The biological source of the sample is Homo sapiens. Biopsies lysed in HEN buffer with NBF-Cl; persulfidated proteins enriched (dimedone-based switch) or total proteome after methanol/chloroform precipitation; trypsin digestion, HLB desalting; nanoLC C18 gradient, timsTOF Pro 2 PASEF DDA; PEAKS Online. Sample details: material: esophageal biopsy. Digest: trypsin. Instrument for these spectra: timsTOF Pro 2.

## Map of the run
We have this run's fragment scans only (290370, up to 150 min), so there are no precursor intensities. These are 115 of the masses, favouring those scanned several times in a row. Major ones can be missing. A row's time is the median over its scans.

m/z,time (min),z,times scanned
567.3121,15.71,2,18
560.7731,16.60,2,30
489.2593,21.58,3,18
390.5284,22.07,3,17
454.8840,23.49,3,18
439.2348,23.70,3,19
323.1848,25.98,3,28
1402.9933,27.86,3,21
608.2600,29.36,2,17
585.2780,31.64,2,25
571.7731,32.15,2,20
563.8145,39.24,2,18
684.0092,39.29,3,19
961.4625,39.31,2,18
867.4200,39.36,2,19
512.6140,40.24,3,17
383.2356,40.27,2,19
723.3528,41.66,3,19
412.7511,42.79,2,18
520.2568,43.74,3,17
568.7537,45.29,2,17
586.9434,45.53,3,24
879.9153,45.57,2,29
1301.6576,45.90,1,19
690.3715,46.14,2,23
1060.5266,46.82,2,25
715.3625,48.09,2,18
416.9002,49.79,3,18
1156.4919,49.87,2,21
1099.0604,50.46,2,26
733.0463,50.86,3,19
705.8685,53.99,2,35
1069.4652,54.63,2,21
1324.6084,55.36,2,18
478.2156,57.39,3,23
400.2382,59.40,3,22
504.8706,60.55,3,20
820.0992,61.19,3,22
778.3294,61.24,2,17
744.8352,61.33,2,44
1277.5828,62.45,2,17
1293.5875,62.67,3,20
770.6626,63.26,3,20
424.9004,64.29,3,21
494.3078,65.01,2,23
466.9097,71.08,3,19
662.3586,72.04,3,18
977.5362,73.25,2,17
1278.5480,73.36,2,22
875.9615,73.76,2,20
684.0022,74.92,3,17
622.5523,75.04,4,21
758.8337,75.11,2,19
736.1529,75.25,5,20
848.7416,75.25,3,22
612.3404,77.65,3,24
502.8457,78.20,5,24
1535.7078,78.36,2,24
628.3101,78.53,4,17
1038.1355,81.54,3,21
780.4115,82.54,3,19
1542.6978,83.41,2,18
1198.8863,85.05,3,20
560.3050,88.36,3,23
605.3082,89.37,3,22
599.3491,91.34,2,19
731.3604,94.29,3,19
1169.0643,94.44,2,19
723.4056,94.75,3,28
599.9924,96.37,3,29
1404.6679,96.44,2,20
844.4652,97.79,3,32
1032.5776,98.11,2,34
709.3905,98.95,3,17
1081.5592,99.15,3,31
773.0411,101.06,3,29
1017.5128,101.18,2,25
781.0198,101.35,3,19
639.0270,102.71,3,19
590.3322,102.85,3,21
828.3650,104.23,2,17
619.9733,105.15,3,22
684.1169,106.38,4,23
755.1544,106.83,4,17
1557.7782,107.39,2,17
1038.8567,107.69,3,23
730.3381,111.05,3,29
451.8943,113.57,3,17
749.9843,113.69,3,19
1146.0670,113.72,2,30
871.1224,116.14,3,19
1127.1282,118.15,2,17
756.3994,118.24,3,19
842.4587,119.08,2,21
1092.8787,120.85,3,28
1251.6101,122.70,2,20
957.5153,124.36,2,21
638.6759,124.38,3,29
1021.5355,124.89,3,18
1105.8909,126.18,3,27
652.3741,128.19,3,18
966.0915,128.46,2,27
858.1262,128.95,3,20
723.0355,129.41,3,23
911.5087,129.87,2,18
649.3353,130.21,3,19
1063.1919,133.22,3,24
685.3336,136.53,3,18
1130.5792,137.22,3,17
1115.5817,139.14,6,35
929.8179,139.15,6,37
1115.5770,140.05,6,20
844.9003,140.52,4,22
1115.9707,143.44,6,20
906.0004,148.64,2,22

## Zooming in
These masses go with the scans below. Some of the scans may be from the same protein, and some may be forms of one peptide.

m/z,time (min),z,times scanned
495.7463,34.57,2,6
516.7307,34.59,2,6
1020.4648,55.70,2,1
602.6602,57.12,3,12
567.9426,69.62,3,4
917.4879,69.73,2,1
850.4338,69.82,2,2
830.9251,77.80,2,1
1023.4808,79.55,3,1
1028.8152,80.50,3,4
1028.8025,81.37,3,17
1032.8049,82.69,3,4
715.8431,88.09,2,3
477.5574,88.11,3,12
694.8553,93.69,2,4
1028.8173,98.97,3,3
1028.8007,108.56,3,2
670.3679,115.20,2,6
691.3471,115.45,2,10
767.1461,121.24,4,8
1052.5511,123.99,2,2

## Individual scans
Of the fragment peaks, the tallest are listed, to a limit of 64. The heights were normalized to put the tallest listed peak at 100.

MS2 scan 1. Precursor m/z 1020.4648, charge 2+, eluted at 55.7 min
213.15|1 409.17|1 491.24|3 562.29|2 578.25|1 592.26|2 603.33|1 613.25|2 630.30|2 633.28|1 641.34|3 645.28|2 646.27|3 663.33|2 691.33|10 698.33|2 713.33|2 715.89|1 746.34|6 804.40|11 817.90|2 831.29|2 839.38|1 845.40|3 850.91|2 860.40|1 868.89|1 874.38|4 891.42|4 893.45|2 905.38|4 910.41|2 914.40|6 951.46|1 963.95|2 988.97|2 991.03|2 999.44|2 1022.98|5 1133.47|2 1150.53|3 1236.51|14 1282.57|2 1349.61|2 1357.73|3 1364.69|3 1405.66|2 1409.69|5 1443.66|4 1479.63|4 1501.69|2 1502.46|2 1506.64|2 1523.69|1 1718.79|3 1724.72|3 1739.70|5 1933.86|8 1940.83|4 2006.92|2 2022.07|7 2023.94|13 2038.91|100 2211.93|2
Proposed sequence: VLYDAELSQM(+15.99)QTHVSDTS
Match probability: 99%
Interpreted peaks: y6 = 645.28, y7 +T = 746.34, y8 +Q = 874.38, y11 +SQM(+15.99) = 1236.51, y12 +L = 1349.61, y16 2+ = 914.40, y17 +L = 1940.83, b5 = 562.29, b6 +E = 691.33, b7 +L = 804.40, b15 = 1718.79, y16-H2O 2+ = 905.38, b15-H2O 2+ = 850.91, a6 = 663.33

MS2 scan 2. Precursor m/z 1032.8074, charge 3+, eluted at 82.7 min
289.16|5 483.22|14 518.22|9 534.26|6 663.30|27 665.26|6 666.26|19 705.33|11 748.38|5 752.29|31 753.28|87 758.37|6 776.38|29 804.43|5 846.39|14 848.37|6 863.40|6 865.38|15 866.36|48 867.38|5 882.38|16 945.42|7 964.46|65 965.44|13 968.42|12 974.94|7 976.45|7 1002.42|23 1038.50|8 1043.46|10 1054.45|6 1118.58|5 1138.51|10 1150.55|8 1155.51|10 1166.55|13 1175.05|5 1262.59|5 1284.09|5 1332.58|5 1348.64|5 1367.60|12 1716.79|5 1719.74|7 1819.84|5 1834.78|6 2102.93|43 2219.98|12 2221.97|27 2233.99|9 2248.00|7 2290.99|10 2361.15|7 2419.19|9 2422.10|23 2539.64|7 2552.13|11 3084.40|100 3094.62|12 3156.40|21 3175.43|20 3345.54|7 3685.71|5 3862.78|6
Proposed sequence: VLYDAELSQMQTHVSDT(+27.99)SVVLSM(+15.99)DNNR
Match probability: 10%
Lower-ranked matches: VLYDAELSQMQT(+27.99)HVSDTSVVLSM(+15.99)DNNR - 5%; VLYDAELS(+27.99)QMQTHVSDTSVVLSM(+15.99)DNNR - 5%; (+27.99)-VLYDAELSQMQTHVSDTSVVLSM(+15.99)DNNR - 5%; anything else - 75%
Interpreted peaks (first sequence): y2 +NR = 289.16, y5 +M(+15.99)DN = 665.26, y6 +S = 752.29, y7 +L = 865.38, y8 +V = 964.46, b7 = 804.43, b10 +SQM = 1150.55, y7-NH3 = 848.37, y11-NH3 = 1262.59, y20-NH3 2+ = 1138.51, b17-NH3 2+ = 965.44

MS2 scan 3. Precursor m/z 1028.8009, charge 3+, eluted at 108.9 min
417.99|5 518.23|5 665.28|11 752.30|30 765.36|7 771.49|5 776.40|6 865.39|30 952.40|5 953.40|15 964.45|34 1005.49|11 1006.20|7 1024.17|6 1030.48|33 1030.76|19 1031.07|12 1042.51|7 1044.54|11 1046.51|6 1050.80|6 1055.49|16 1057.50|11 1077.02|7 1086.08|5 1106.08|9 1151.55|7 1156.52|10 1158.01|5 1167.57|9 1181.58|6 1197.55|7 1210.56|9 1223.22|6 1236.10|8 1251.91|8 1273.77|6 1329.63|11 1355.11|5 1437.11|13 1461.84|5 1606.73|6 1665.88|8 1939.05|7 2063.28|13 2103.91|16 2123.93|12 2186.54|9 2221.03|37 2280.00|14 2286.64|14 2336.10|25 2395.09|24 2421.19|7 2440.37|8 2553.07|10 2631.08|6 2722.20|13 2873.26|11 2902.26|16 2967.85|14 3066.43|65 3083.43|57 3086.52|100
Proposed sequence: VLYDAELSQM(+15.99)QTHVSDTSVVLSM(+15.99)DNNR
Match probability: 35%
Lower-ranked matches: anything else - 65%
Interpreted peaks: y4 = 518.23, y5 +M(+15.99) = 665.28, y6 +S = 752.30, y7 +L = 865.39, y8 +V = 964.45, y21 2+ = 1197.55, y24 2+ +DAE = 1355.11

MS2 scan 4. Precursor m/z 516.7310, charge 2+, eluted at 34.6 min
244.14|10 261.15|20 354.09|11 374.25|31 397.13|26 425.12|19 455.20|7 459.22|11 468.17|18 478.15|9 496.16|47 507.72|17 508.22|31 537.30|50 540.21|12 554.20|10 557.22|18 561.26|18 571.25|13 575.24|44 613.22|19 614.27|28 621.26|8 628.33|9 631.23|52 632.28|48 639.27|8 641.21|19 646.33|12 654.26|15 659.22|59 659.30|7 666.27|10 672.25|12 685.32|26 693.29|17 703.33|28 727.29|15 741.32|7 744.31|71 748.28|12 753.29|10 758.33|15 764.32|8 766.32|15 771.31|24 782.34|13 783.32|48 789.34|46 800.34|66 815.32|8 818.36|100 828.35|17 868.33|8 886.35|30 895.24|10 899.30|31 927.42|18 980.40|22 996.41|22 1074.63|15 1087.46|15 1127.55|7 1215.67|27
Proposed sequence: DVDAAYLNK with an aluminium ion in place of three protons (+23.958 Da) (unlocalised)
Match probability: 90%
Interpreted peaks: y2 +NK = 261.15, y3 +L = 374.25, y4 +Y = 537.30, y7 +D(+23.96)AA = 818.36, y8 2+ +V = 459.22, b3 +DVD(+23.96) = 354.09, b4 +A = 425.12, b5 +A = 496.16, b6 +Y = 659.22, b8 +LN = 886.35, y7-H2O = 800.34, b5-H2O = 478.15, b6-H2O = 641.21, b8-H2O = 868.33, a4 = 397.13, a5 = 468.17, a6 = 631.23, precursor-H2O 2+ = 507.72, precursor-NH3 2+ = 508.22

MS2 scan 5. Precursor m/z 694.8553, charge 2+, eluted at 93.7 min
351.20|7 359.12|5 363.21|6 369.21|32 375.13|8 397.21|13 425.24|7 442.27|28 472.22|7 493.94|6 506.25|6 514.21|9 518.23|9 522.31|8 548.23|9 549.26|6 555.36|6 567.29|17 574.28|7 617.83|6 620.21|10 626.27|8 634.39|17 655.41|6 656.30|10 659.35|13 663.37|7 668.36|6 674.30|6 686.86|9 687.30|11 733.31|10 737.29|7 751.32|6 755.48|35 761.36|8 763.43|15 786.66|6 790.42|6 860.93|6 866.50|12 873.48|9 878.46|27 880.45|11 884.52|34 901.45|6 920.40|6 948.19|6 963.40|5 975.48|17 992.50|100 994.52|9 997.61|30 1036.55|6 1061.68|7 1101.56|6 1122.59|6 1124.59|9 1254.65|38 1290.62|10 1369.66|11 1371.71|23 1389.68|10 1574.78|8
Proposed sequence: VD(-18.01)SLNDEINFLK
Match probability: 20%
Lower-ranked matches: VDS(-18.01)LNDEINFLK - 20%; anything else - 60%
Interpreted peaks (first sequence): y5 = 634.39, y6 +E = 763.43, y7 +D = 878.46, y8 +N = 992.50, b4 = 397.21, b6 +ND = 626.27, y8-NH3 = 975.48, b7-H2O = 737.29, a4 = 369.21, int NDE = 359.12

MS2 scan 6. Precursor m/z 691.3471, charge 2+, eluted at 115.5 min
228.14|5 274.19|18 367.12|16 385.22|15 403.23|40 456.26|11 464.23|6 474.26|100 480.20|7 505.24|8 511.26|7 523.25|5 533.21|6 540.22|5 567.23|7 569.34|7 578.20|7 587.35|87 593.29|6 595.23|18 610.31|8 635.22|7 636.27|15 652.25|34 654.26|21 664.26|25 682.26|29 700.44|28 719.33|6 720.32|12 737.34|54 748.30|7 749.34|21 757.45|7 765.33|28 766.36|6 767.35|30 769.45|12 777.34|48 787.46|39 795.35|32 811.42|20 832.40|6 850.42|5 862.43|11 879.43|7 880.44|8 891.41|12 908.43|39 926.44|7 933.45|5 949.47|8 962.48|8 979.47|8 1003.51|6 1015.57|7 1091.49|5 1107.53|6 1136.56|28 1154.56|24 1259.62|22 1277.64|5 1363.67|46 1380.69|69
Proposed sequence: NLDLDSIIAEVR plus an aluminium ion in place of three protons (+23.958 Da), site not determined
Match probability: 90%
Interpreted peaks: y2 +VR = 274.19, y3 +E = 403.23, y4 +A = 474.26, y5 +I = 587.35, y6 +I = 700.44, y7 +S = 787.46, y9 +LD = 1015.57, y10 +D(+23.96) = 1154.56, b2 +NL = 228.14, b3 +D(+23.96) = 367.12, b4 +L = 480.20, b5 +D = 595.23, b6 +S = 682.26, b7 +I = 795.35, b8 +I = 908.43, b9 +A = 979.47, y3-H2O = 385.22, y4-H2O = 456.26, y5-H2O = 569.34, y7-H2O = 769.45, y10-H2O = 1136.56, b5-NH3 = 578.20, b6-H2O = 664.26, b7-H2O = 777.34, b8-NH3 = 891.41, b10-NH3 = 1091.49, a5 = 567.23, a6 = 654.26, a7 = 767.35, a8 = 880.44

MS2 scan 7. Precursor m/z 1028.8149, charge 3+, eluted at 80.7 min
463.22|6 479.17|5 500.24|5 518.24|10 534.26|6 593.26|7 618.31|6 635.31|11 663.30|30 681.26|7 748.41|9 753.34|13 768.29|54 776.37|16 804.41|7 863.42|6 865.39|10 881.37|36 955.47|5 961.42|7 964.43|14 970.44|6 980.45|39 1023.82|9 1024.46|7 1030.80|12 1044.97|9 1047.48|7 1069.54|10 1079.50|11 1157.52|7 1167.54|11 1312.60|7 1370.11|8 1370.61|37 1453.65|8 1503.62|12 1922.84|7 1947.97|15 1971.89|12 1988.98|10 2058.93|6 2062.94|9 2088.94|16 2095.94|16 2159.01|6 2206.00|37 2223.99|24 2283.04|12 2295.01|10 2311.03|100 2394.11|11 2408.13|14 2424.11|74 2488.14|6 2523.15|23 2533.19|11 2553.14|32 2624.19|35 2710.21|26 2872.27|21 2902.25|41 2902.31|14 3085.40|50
Proposed sequence: VLYDAELSQMQTHVSDTSVVLSM(+31.99)DNNR
Match probability: 35%
Lower-ranked matches: anything else - 65%
Interpreted peaks: y4 = 518.24, y5 +M(+31.99) = 681.26, y6 +S = 768.29, y7 +L = 881.37, y8 +V = 980.45, y9 +V = 1079.50, y21 = 2394.11, y22 +E = 2523.15, y25 +YDA = 2872.27, b7 = 804.41, y18-H2O 2+ = 1024.46, int VLSM(+31.99) = 463.22, int YDAE = 479.17

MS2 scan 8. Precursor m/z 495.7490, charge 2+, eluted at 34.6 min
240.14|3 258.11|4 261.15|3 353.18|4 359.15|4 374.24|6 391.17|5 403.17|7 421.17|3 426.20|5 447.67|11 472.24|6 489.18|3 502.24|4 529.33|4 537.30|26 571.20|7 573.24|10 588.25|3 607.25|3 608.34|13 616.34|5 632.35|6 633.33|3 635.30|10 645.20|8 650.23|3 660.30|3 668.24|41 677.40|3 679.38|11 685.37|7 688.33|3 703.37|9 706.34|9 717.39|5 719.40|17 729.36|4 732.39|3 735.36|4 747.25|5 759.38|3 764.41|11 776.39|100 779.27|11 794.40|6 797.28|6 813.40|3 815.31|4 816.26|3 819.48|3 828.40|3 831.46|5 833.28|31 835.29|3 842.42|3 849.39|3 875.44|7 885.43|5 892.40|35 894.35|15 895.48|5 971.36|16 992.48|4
Against scan 4, the neutral mass is about 41.96 Da lighter. The peaks in common include that scan's y2, y3 and y4. Moved by the same mass: that scan's y7 to 776.39.
Proposed sequence: DVD(-18.01)AAYLNK
Match probability: 80%
Lower-ranked matches: D(-18.01)VDAAYLNK - 10%
Interpreted peaks (first sequence): y2 +NK = 261.15, y3 +L = 374.24, y4 +Y = 537.30, y5 +A = 608.34, y6 +A = 679.38, y7 +D(-18.01) = 776.39, y7-NH3 = 759.38

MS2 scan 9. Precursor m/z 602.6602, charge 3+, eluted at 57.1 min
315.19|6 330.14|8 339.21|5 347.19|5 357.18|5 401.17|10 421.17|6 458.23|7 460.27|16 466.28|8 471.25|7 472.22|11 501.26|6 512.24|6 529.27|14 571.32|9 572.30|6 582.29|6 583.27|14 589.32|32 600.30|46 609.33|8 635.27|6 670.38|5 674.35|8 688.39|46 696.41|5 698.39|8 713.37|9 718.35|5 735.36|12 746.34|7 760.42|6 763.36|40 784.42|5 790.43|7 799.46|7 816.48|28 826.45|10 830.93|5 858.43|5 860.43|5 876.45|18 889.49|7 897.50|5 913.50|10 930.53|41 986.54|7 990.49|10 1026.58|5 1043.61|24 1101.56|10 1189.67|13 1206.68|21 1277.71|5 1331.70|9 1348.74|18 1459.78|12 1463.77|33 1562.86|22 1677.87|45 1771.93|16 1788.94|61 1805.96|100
Proposed sequence: KDVDAAYLNKVELEAK
Match probability: 99%
Interpreted peaks: y3 +EAK = 347.19, y4 +L = 460.27, y5 +E = 589.32, y6 +V = 688.39, y7 +K = 816.48, y8 +N = 930.53, y9 +L = 1043.61, y10 +Y = 1206.68, y11 +A = 1277.71, y12 +A = 1348.74, y13 +D = 1463.77, y14 +V = 1562.86, y15 +D = 1677.87, b4 = 458.23, b5 +A = 529.27, b6 +A = 600.30, b7 +Y = 763.36, b8 +L = 876.45, b9 +N = 990.49, b11 2+ +KV = 609.33, b13 +EL = 1459.78, y5-H2O = 571.32, y6-H2O = 670.38, y7-NH3 = 799.46, y8-NH3 = 913.50, y9-NH3 = 1026.58, y15-NH3 2+ = 830.93, b5-NH3 = 512.24, b6-H2O = 582.29, b6-NH3 = 583.27, b7-NH3 = 746.34, b8-H2O = 858.43, b10-NH3 = 1101.56, a6 = 572.30, a7 = 735.36, precursor = 1805.96, int VDAA = 357.18, int DVDA = 401.17, int DAAY = 421.17

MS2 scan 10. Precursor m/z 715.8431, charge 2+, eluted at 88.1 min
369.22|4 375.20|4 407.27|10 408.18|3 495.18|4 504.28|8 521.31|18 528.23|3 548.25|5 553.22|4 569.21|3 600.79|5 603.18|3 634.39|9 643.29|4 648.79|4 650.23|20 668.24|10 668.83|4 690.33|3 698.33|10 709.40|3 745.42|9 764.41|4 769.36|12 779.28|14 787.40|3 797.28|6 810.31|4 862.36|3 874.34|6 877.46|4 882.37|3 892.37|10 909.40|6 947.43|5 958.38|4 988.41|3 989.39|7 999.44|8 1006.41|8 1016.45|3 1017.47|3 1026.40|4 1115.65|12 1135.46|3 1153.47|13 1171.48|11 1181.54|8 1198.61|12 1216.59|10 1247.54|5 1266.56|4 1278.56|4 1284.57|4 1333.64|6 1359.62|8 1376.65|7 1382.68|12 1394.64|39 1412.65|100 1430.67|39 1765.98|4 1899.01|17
Proposed sequence: VDSLNDEINFLK and an aluminium ion in place of three protons (+23.958 Da), position not fixed by the fragments
Match probability: 90%
Interpreted peaks: y3 +FLK = 407.27, y4 +N = 521.31, y5 +I = 634.39, y6 +E(+23.96) = 787.40, y8 +ND = 1016.45, y10 +SL = 1216.59, b7 = 797.28, b10 +INF = 1171.48, b11 +L = 1284.57, y4-NH3 = 504.28, y8-NH3 = 999.44, b7-H2O = 779.28, b8-H2O = 892.37, b9-H2O = 1006.41, b10-H2O = 1153.47, b11-H2O = 1266.56, precursor = 1430.67

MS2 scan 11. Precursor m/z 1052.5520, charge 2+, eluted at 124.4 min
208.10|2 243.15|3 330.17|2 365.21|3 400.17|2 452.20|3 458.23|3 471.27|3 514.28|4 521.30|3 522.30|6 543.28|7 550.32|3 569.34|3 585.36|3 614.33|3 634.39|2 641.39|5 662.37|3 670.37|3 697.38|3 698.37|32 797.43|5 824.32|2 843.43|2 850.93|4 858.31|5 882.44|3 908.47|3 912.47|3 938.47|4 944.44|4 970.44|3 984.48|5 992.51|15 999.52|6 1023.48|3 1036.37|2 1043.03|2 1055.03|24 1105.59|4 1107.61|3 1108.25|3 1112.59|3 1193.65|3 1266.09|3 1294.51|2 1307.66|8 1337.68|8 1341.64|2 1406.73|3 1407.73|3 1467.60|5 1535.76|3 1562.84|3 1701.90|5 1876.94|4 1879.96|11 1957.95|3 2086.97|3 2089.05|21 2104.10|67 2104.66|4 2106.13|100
Relative to scan 10, this peptide measures about 673.42 Da heavier. The peaks in common include scan 10's y4 and y5. Shifted by that mass: that scan's b11 to 1957.95 (b17 here).
Proposed sequence: VELEAK(+27.99)VDSLNDEINFLK
Match probability: 55%
Lower-ranked matches: (+27.99)-VELEAKVDSLNDEINFLK - 25%; anything else - 20%
Interpreted peaks (first sequence): y4 = 521.30, y5 +I = 634.39, y8 +NDE = 992.51, y9 +L = 1105.59, y11 +DS = 1307.66, y12 +V = 1406.73, y16 2+ = 938.47, b6 = 698.37, b7 +V = 797.43, b8 +D = 912.47, b10 +SL = 1112.59, b12 +ND = 1341.64, b17 = 1957.95, y12 isotope = 1407.73

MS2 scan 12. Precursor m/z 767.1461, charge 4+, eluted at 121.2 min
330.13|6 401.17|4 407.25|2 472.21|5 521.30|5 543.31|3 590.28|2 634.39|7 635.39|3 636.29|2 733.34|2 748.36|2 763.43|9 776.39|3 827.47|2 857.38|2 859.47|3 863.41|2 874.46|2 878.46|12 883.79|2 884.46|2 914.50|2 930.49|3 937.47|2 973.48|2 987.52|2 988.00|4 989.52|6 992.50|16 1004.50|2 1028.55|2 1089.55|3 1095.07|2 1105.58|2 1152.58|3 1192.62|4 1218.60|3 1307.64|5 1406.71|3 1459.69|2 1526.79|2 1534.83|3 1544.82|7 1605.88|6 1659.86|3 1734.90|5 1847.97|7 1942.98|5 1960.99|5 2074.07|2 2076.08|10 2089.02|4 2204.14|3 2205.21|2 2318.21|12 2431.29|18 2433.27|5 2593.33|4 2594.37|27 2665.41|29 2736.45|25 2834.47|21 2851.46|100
Relative to scan 10, the neutral mass is about 1634.88 Da heavier. The peaks in common include that scan's y4 and y5. Shifted by that mass: scan 10's y10 to 2851.46 (y25 here).
Proposed sequence: DVDAAYLNKVELEAKVDSLNDEINFLK
Match probability: 99%
Interpreted peaks: y4 = 521.30, y5 +I = 634.39, y6 +E = 763.43, y7 +D = 878.46, y8 +N = 992.50, y9 +L = 1105.58, y10 +S = 1192.62, y11 +D = 1307.64, y12 +V = 1406.71, y13 +K = 1534.83, y14 +A = 1605.88, y15 +E = 1734.90, y16 +L = 1847.97, y18 +VE = 2076.08, y19 +K = 2204.14, y20 +N = 2318.21, y21 +L = 2431.29, y22 +Y = 2594.37, y23 +A = 2665.41, y24 +A = 2736.45, y25 +D = 2851.46, b3 +DVD = 330.13, b4 +A = 401.17, b5 +A = 472.21, b7 +YL = 748.36, b10 +NKV = 1089.55, b11 +E = 1218.60, b15 = 1659.86, b17 2+ +VD = 937.47, b18 +S = 1960.99, b19 +L = 2074.07, y25-NH3 = 2834.47, b9-NH3 = 973.48, b18-H2O = 1942.98, b19-H2O 2+ = 1028.55

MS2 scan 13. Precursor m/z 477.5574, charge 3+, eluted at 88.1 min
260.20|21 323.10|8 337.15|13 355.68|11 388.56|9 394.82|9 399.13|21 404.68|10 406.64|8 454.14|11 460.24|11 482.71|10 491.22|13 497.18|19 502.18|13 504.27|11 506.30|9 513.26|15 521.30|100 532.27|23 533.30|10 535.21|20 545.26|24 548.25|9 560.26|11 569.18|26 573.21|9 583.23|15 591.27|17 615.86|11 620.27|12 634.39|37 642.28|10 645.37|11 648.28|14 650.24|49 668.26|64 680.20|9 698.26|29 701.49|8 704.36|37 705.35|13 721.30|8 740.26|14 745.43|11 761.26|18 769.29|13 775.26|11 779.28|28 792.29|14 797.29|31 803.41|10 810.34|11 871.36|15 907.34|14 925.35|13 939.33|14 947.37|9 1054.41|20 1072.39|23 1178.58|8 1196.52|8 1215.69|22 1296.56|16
Proposed sequence: VDSLNDEINFLK + an aluminium ion in place of three protons (+23.958 Da) (site open)
Match probability: 35%
Lower-ranked matches: anything else - 65%
Interpreted peaks: y2 +LK = 260.20, y4 +NF = 521.30, y5 +I = 634.39, b7 = 797.29, y4-NH3 = 504.27, b7-H2O = 779.28, a7 = 769.29

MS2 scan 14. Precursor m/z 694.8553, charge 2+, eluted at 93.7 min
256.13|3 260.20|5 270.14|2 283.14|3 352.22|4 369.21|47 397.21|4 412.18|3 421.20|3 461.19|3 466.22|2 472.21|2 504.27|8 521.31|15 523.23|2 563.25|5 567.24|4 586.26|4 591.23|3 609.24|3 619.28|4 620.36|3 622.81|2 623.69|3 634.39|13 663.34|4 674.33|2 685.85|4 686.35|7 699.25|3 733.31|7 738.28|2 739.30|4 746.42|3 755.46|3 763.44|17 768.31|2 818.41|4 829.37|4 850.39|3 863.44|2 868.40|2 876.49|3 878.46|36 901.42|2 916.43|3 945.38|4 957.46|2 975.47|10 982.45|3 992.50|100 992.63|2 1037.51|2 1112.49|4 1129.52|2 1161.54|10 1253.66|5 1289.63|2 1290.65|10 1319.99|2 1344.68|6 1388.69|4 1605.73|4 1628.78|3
Proposed sequence: VD(-18.01)SLNDEINFLK
Match probability: 45%
Lower-ranked matches: VDS(-18.01)LNDEINFLK - 45%
Interpreted peaks (first sequence): y4 = 521.31, y5 +I = 634.39, y6 +E = 763.44, y7 +D = 878.46, y8 +N = 992.50, y11 +D(-18.01)SL = 1289.63, b4 = 397.21, b8 = 868.40, b9 +N = 982.45, b10 +F = 1129.52, y4-NH3 = 504.27, y8-NH3 = 975.47, b6-NH3 = 609.24, b8-H2O = 850.39, b10-NH3 = 1112.49, a3 = 256.13, a4 = 369.21, precursor-H2O 2+ = 685.85, precursor-NH3 2+ = 686.35

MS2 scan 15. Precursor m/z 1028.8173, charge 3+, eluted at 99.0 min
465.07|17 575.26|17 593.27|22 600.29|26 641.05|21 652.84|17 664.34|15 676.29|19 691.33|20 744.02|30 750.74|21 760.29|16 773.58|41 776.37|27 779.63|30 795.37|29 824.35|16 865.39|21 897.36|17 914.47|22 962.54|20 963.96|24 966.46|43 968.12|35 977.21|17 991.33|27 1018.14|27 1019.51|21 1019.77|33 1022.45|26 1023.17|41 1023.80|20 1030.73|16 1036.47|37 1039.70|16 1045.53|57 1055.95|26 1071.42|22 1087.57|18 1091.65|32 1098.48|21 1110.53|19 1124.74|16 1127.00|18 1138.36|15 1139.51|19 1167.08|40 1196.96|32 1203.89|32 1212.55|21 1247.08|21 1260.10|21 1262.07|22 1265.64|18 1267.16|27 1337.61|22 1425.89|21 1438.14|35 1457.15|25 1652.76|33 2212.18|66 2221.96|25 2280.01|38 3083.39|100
Proposed sequence: no reliable match

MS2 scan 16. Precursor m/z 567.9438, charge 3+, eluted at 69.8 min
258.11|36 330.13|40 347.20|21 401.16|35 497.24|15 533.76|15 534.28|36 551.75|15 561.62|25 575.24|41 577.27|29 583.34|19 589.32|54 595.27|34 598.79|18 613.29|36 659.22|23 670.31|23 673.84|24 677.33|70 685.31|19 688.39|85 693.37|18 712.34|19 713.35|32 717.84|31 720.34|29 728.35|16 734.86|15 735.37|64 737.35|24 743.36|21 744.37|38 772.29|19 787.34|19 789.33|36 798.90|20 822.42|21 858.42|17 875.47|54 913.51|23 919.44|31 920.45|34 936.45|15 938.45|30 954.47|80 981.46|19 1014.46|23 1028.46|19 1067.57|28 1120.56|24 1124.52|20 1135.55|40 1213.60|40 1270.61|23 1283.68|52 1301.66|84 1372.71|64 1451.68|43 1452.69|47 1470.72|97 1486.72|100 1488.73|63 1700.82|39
Against scan 12, this peptide measures about 1363.75 Da lighter. Recurring here: that scan's b3 and b4. Moved by the same mass: that scan's y18 to 712.34 (y6 here), y20 to 954.47 (y8 here), y23 to 1301.66 (y11 here), y24 to 1372.71 (y12 here).
Proposed sequence: DVDAAYLNKVELEAK plus an aluminium ion in place of three protons (+23.958 Da), site not determined
Match probability: 90%
Interpreted peaks: y5 = 613.29, y6 +V = 712.34, y8 +NK = 954.47, y9 +L = 1067.57, y9 2+ = 534.28, y11 +AY = 1301.66, y12 +A = 1372.71, y13 2+ +D = 744.37, b3 +DVD = 330.13, b4 +A = 401.16, y5-H2O = 595.27, y7-H2O = 822.42, y10-NH3 = 1213.60, y13-NH3 = 1470.72, y13-H2O 2+ = 735.37, int DAA = 258.11

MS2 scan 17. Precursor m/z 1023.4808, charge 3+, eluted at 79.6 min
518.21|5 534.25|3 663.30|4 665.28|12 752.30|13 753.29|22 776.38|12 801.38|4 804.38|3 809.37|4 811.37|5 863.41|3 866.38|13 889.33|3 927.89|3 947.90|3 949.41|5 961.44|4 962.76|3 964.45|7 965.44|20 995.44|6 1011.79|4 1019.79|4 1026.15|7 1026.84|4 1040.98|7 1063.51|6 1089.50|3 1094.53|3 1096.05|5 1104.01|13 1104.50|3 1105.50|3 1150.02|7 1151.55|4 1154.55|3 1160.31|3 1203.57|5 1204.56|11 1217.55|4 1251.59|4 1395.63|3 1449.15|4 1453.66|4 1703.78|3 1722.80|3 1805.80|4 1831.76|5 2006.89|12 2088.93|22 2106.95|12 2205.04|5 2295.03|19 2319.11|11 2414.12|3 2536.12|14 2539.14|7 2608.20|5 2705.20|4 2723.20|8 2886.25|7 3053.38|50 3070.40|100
Proposed sequence: VLYDAELSQMQTHVSDTSVVLSM(+15.99)DNNR
Match probability: 90%
Interpreted peaks: y5 = 665.28, y6 +S = 752.30, y8 +VL = 964.45, y9 +V = 1063.51, y11 +TS = 1251.59, y13 +SD = 1453.66, y19 2+ = 1089.50, y7-CH4SO = 801.38

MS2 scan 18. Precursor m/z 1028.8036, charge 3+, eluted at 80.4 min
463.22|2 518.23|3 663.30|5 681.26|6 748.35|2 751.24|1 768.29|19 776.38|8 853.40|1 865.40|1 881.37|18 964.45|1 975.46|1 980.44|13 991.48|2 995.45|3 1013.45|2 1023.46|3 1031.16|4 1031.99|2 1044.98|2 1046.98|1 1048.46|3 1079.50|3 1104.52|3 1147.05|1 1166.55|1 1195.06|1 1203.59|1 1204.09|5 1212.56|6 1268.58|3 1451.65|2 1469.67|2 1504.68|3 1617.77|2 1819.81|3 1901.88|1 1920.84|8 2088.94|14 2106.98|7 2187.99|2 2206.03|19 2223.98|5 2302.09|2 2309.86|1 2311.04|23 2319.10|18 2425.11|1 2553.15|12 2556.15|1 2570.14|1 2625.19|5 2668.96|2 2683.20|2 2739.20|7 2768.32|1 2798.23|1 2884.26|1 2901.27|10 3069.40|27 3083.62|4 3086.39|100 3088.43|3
Proposed sequence: VLYDAELSQMQTHVSDTSVVLSM(+31.99)DNNR
Match probability: 40%
Lower-ranked matches: anything else - 60%
Interpreted peaks: y4 = 518.23, y5 +M(+31.99) = 681.26, y6 +S = 768.29, y7 +L = 881.37, y8 +V = 980.44, y9 +V = 1079.50, y10 +S = 1166.55, y13 +SDT = 1469.67, y15 2+ +HV = 853.40, y13-H2O = 1451.65, b17-NH3 = 1901.88

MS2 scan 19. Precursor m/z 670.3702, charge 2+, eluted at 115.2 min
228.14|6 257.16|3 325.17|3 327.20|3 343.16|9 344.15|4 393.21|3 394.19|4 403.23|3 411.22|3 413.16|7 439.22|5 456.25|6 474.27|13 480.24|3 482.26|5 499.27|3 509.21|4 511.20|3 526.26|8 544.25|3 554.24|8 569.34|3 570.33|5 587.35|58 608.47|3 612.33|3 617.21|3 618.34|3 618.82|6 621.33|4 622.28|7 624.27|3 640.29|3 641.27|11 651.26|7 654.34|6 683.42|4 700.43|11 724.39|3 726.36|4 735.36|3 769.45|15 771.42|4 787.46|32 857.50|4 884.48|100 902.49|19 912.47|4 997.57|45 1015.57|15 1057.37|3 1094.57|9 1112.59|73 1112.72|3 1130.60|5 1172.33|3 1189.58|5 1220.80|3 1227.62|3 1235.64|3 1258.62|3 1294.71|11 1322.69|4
Proposed sequence: unassigned

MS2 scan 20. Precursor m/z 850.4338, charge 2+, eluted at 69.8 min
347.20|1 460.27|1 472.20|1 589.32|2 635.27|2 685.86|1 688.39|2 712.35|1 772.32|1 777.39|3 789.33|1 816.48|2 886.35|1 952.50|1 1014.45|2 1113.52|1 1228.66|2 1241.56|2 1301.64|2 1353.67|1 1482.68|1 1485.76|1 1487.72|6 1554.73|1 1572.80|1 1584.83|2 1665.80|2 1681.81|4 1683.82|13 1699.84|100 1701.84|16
Proposed sequence: no peptide assigned

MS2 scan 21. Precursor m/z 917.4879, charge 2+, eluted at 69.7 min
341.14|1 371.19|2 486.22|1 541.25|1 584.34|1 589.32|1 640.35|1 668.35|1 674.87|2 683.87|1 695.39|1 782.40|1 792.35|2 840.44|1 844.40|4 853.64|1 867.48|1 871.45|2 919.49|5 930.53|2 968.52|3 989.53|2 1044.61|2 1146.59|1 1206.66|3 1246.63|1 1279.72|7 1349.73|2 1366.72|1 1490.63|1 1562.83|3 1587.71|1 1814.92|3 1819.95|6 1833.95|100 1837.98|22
Proposed sequence: K(+27.99)DVDAAYLNKVELEAK
Match probability: 40%
Lower-ranked matches: anything else - 60%
Interpreted peaks: y5 = 589.32, y8 +NKV = 930.53, y10 +YL = 1206.66, y12 2+ +AA = 674.87, y14 +VD = 1562.83, b3 +K(+27.99)DV = 371.19, b4 +D = 486.22, b10 = 1146.59, precursor = 1833.95

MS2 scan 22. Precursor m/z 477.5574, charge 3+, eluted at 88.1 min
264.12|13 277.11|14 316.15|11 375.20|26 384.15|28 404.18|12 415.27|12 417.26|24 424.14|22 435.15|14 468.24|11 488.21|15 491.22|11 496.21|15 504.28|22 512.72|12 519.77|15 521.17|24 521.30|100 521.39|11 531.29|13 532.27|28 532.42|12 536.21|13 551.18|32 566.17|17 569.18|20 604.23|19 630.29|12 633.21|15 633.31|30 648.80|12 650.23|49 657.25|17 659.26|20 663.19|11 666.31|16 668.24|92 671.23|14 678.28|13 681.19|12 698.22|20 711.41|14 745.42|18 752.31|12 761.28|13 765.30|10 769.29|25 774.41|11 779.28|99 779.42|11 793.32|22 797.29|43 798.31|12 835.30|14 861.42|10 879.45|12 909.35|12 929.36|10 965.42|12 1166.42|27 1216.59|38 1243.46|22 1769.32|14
Proposed sequence: VDSLNDEINFLK plus an aluminium ion in place of three protons (+23.958 Da), site not determined
Match probability: 40%
Lower-ranked matches: anything else - 60%
Interpreted peaks: y4 = 521.30, y10 = 1216.59, y11 2+ +D = 666.31, b6 = 668.24, b7 +E = 797.29, y4-NH3 = 504.28, y6-H2O = 745.42, b6-H2O = 650.23, b7-H2O = 779.28, a7 = 769.29, int DSL = 316.15

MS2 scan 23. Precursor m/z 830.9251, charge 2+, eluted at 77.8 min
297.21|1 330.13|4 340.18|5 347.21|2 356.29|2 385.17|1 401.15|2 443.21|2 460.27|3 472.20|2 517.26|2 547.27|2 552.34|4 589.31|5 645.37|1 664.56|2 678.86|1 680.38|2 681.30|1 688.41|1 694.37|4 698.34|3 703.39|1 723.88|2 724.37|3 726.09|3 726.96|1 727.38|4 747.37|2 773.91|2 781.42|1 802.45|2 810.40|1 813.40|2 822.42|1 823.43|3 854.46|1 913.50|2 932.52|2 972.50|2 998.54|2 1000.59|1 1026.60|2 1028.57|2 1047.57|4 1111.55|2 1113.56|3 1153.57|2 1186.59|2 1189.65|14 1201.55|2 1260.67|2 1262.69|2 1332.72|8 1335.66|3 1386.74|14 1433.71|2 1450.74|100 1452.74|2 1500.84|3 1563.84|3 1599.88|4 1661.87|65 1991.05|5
Proposed sequence: DVDAAYLN(-17.03)KVELEAK
Match probability: 35%
Lower-ranked matches: anything else - 65%
Interpreted peaks: y4 = 460.27, y5 +E = 589.31, y8 +N(-17.03)KV = 913.50, y10 +YL = 1189.65, y11 +A = 1260.67, y13 2+ +DA = 723.88, b3 +DVD = 330.13, b5 +AA = 472.20, b11 = 1201.55, precursor-NH3 2+ = 822.42

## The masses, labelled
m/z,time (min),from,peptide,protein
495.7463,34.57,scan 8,DVD(-18.01)AAYLNK (site uncertain),"KRT4 (or a close relative), a contaminant"
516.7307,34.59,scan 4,"DVDAAYLNK and an aluminium ion in place of three protons (+23.958 Da), position not fixed by the fragments","KRT4 (or a close relative), a contaminant"
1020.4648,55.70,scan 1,VLYDAELSQM(+15.99)QTHVSDTS,"KRT4 (or a close relative), a contaminant"
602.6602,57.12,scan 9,KDVDAAYLNKVELEAK,"KRT4 (or a close relative), a contaminant"
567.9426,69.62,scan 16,DVDAAYLNKVELEAK with an aluminium ion in place of three protons (+23.958 Da); the site is not settled,"KRT4 (or a close relative), a contaminant"
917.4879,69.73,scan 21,K(+27.99)DVDAAYLNKVELEAK (only a guess),"KRT4 (or a close relative), a contaminant, if the peptide is right"
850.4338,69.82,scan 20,no label,-
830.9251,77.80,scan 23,DVDAAYLN(-17.03)KVELEAK (only a guess),"KRT4 (or a close relative), a contaminant, if the peptide is right"
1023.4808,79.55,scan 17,VLYDAELSQMQTHVSDTSVVLSM(+15.99)DNNR,"KRT4 (or a close relative), a contaminant"
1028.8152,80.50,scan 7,VLYDAELSQMQTHVSDTSVVLSM(+31.99)DNNR (only a guess),"KRT4 (or a close relative), a contaminant, if the peptide is right"
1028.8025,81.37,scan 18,VLYDAELSQMQTHVSDTSVVLSM(+31.99)DNNR (only a guess),"KRT4 (or a close relative), a contaminant, if the peptide is right"
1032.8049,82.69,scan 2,VLYDAELSQMQTHVSDT(+27.99)SVVLSM(+15.99)DNNR (only a guess),"KRT4 (or a close relative), a contaminant, if the peptide is right"
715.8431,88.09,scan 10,"VDSLNDEINFLK plus an aluminium ion in place of three protons (+23.958 Da), site not determined","KRT4 (or a close relative), a contaminant"
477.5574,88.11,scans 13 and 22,VDSLNDEINFLK with an aluminium ion in place of three protons (+23.958 Da) (unlocalised) (only a guess),"KRT4 (or a close relative), a contaminant, if the peptide is right"
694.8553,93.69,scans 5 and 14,VD(-18.01)SLNDEINFLK (site uncertain),"KRT4 (or a close relative), a contaminant"
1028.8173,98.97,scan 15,no label,-
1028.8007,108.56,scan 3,VLYDAELSQM(+15.99)QTHVSDTSVVLSM(+15.99)DNNR (only a guess),"KRT4 (or a close relative), a contaminant, if the peptide is right"
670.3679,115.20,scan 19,no label,-
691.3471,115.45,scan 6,"NLDLDSIIAEVR and an aluminium ion in place of three protons (+23.958 Da), position not fixed by the fragments","KRT4 (or a close relative), a contaminant"
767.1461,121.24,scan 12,DVDAAYLNKVELEAKVDSLNDEINFLK,"KRT4 (or a close relative), a contaminant"
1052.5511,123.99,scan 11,VELEAK(+27.99)VDSLNDEINFLK (site uncertain),"KRT4 (or a close relative), a contaminant"

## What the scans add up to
- Scans 1, 4, 6, 8, 9, 10, 11, 12, 14, 16 and 17: 9 peptides of Keratin, type II cytoskeletal 4 (KRT4, P19013), a common contaminant. These scans cover residues 246-312 of its 520 residues. 1 of the peptides could also come from a close relative. Scans 2, 3, 5, 7, 13, 18, 21, 22 and 23 may belong here too.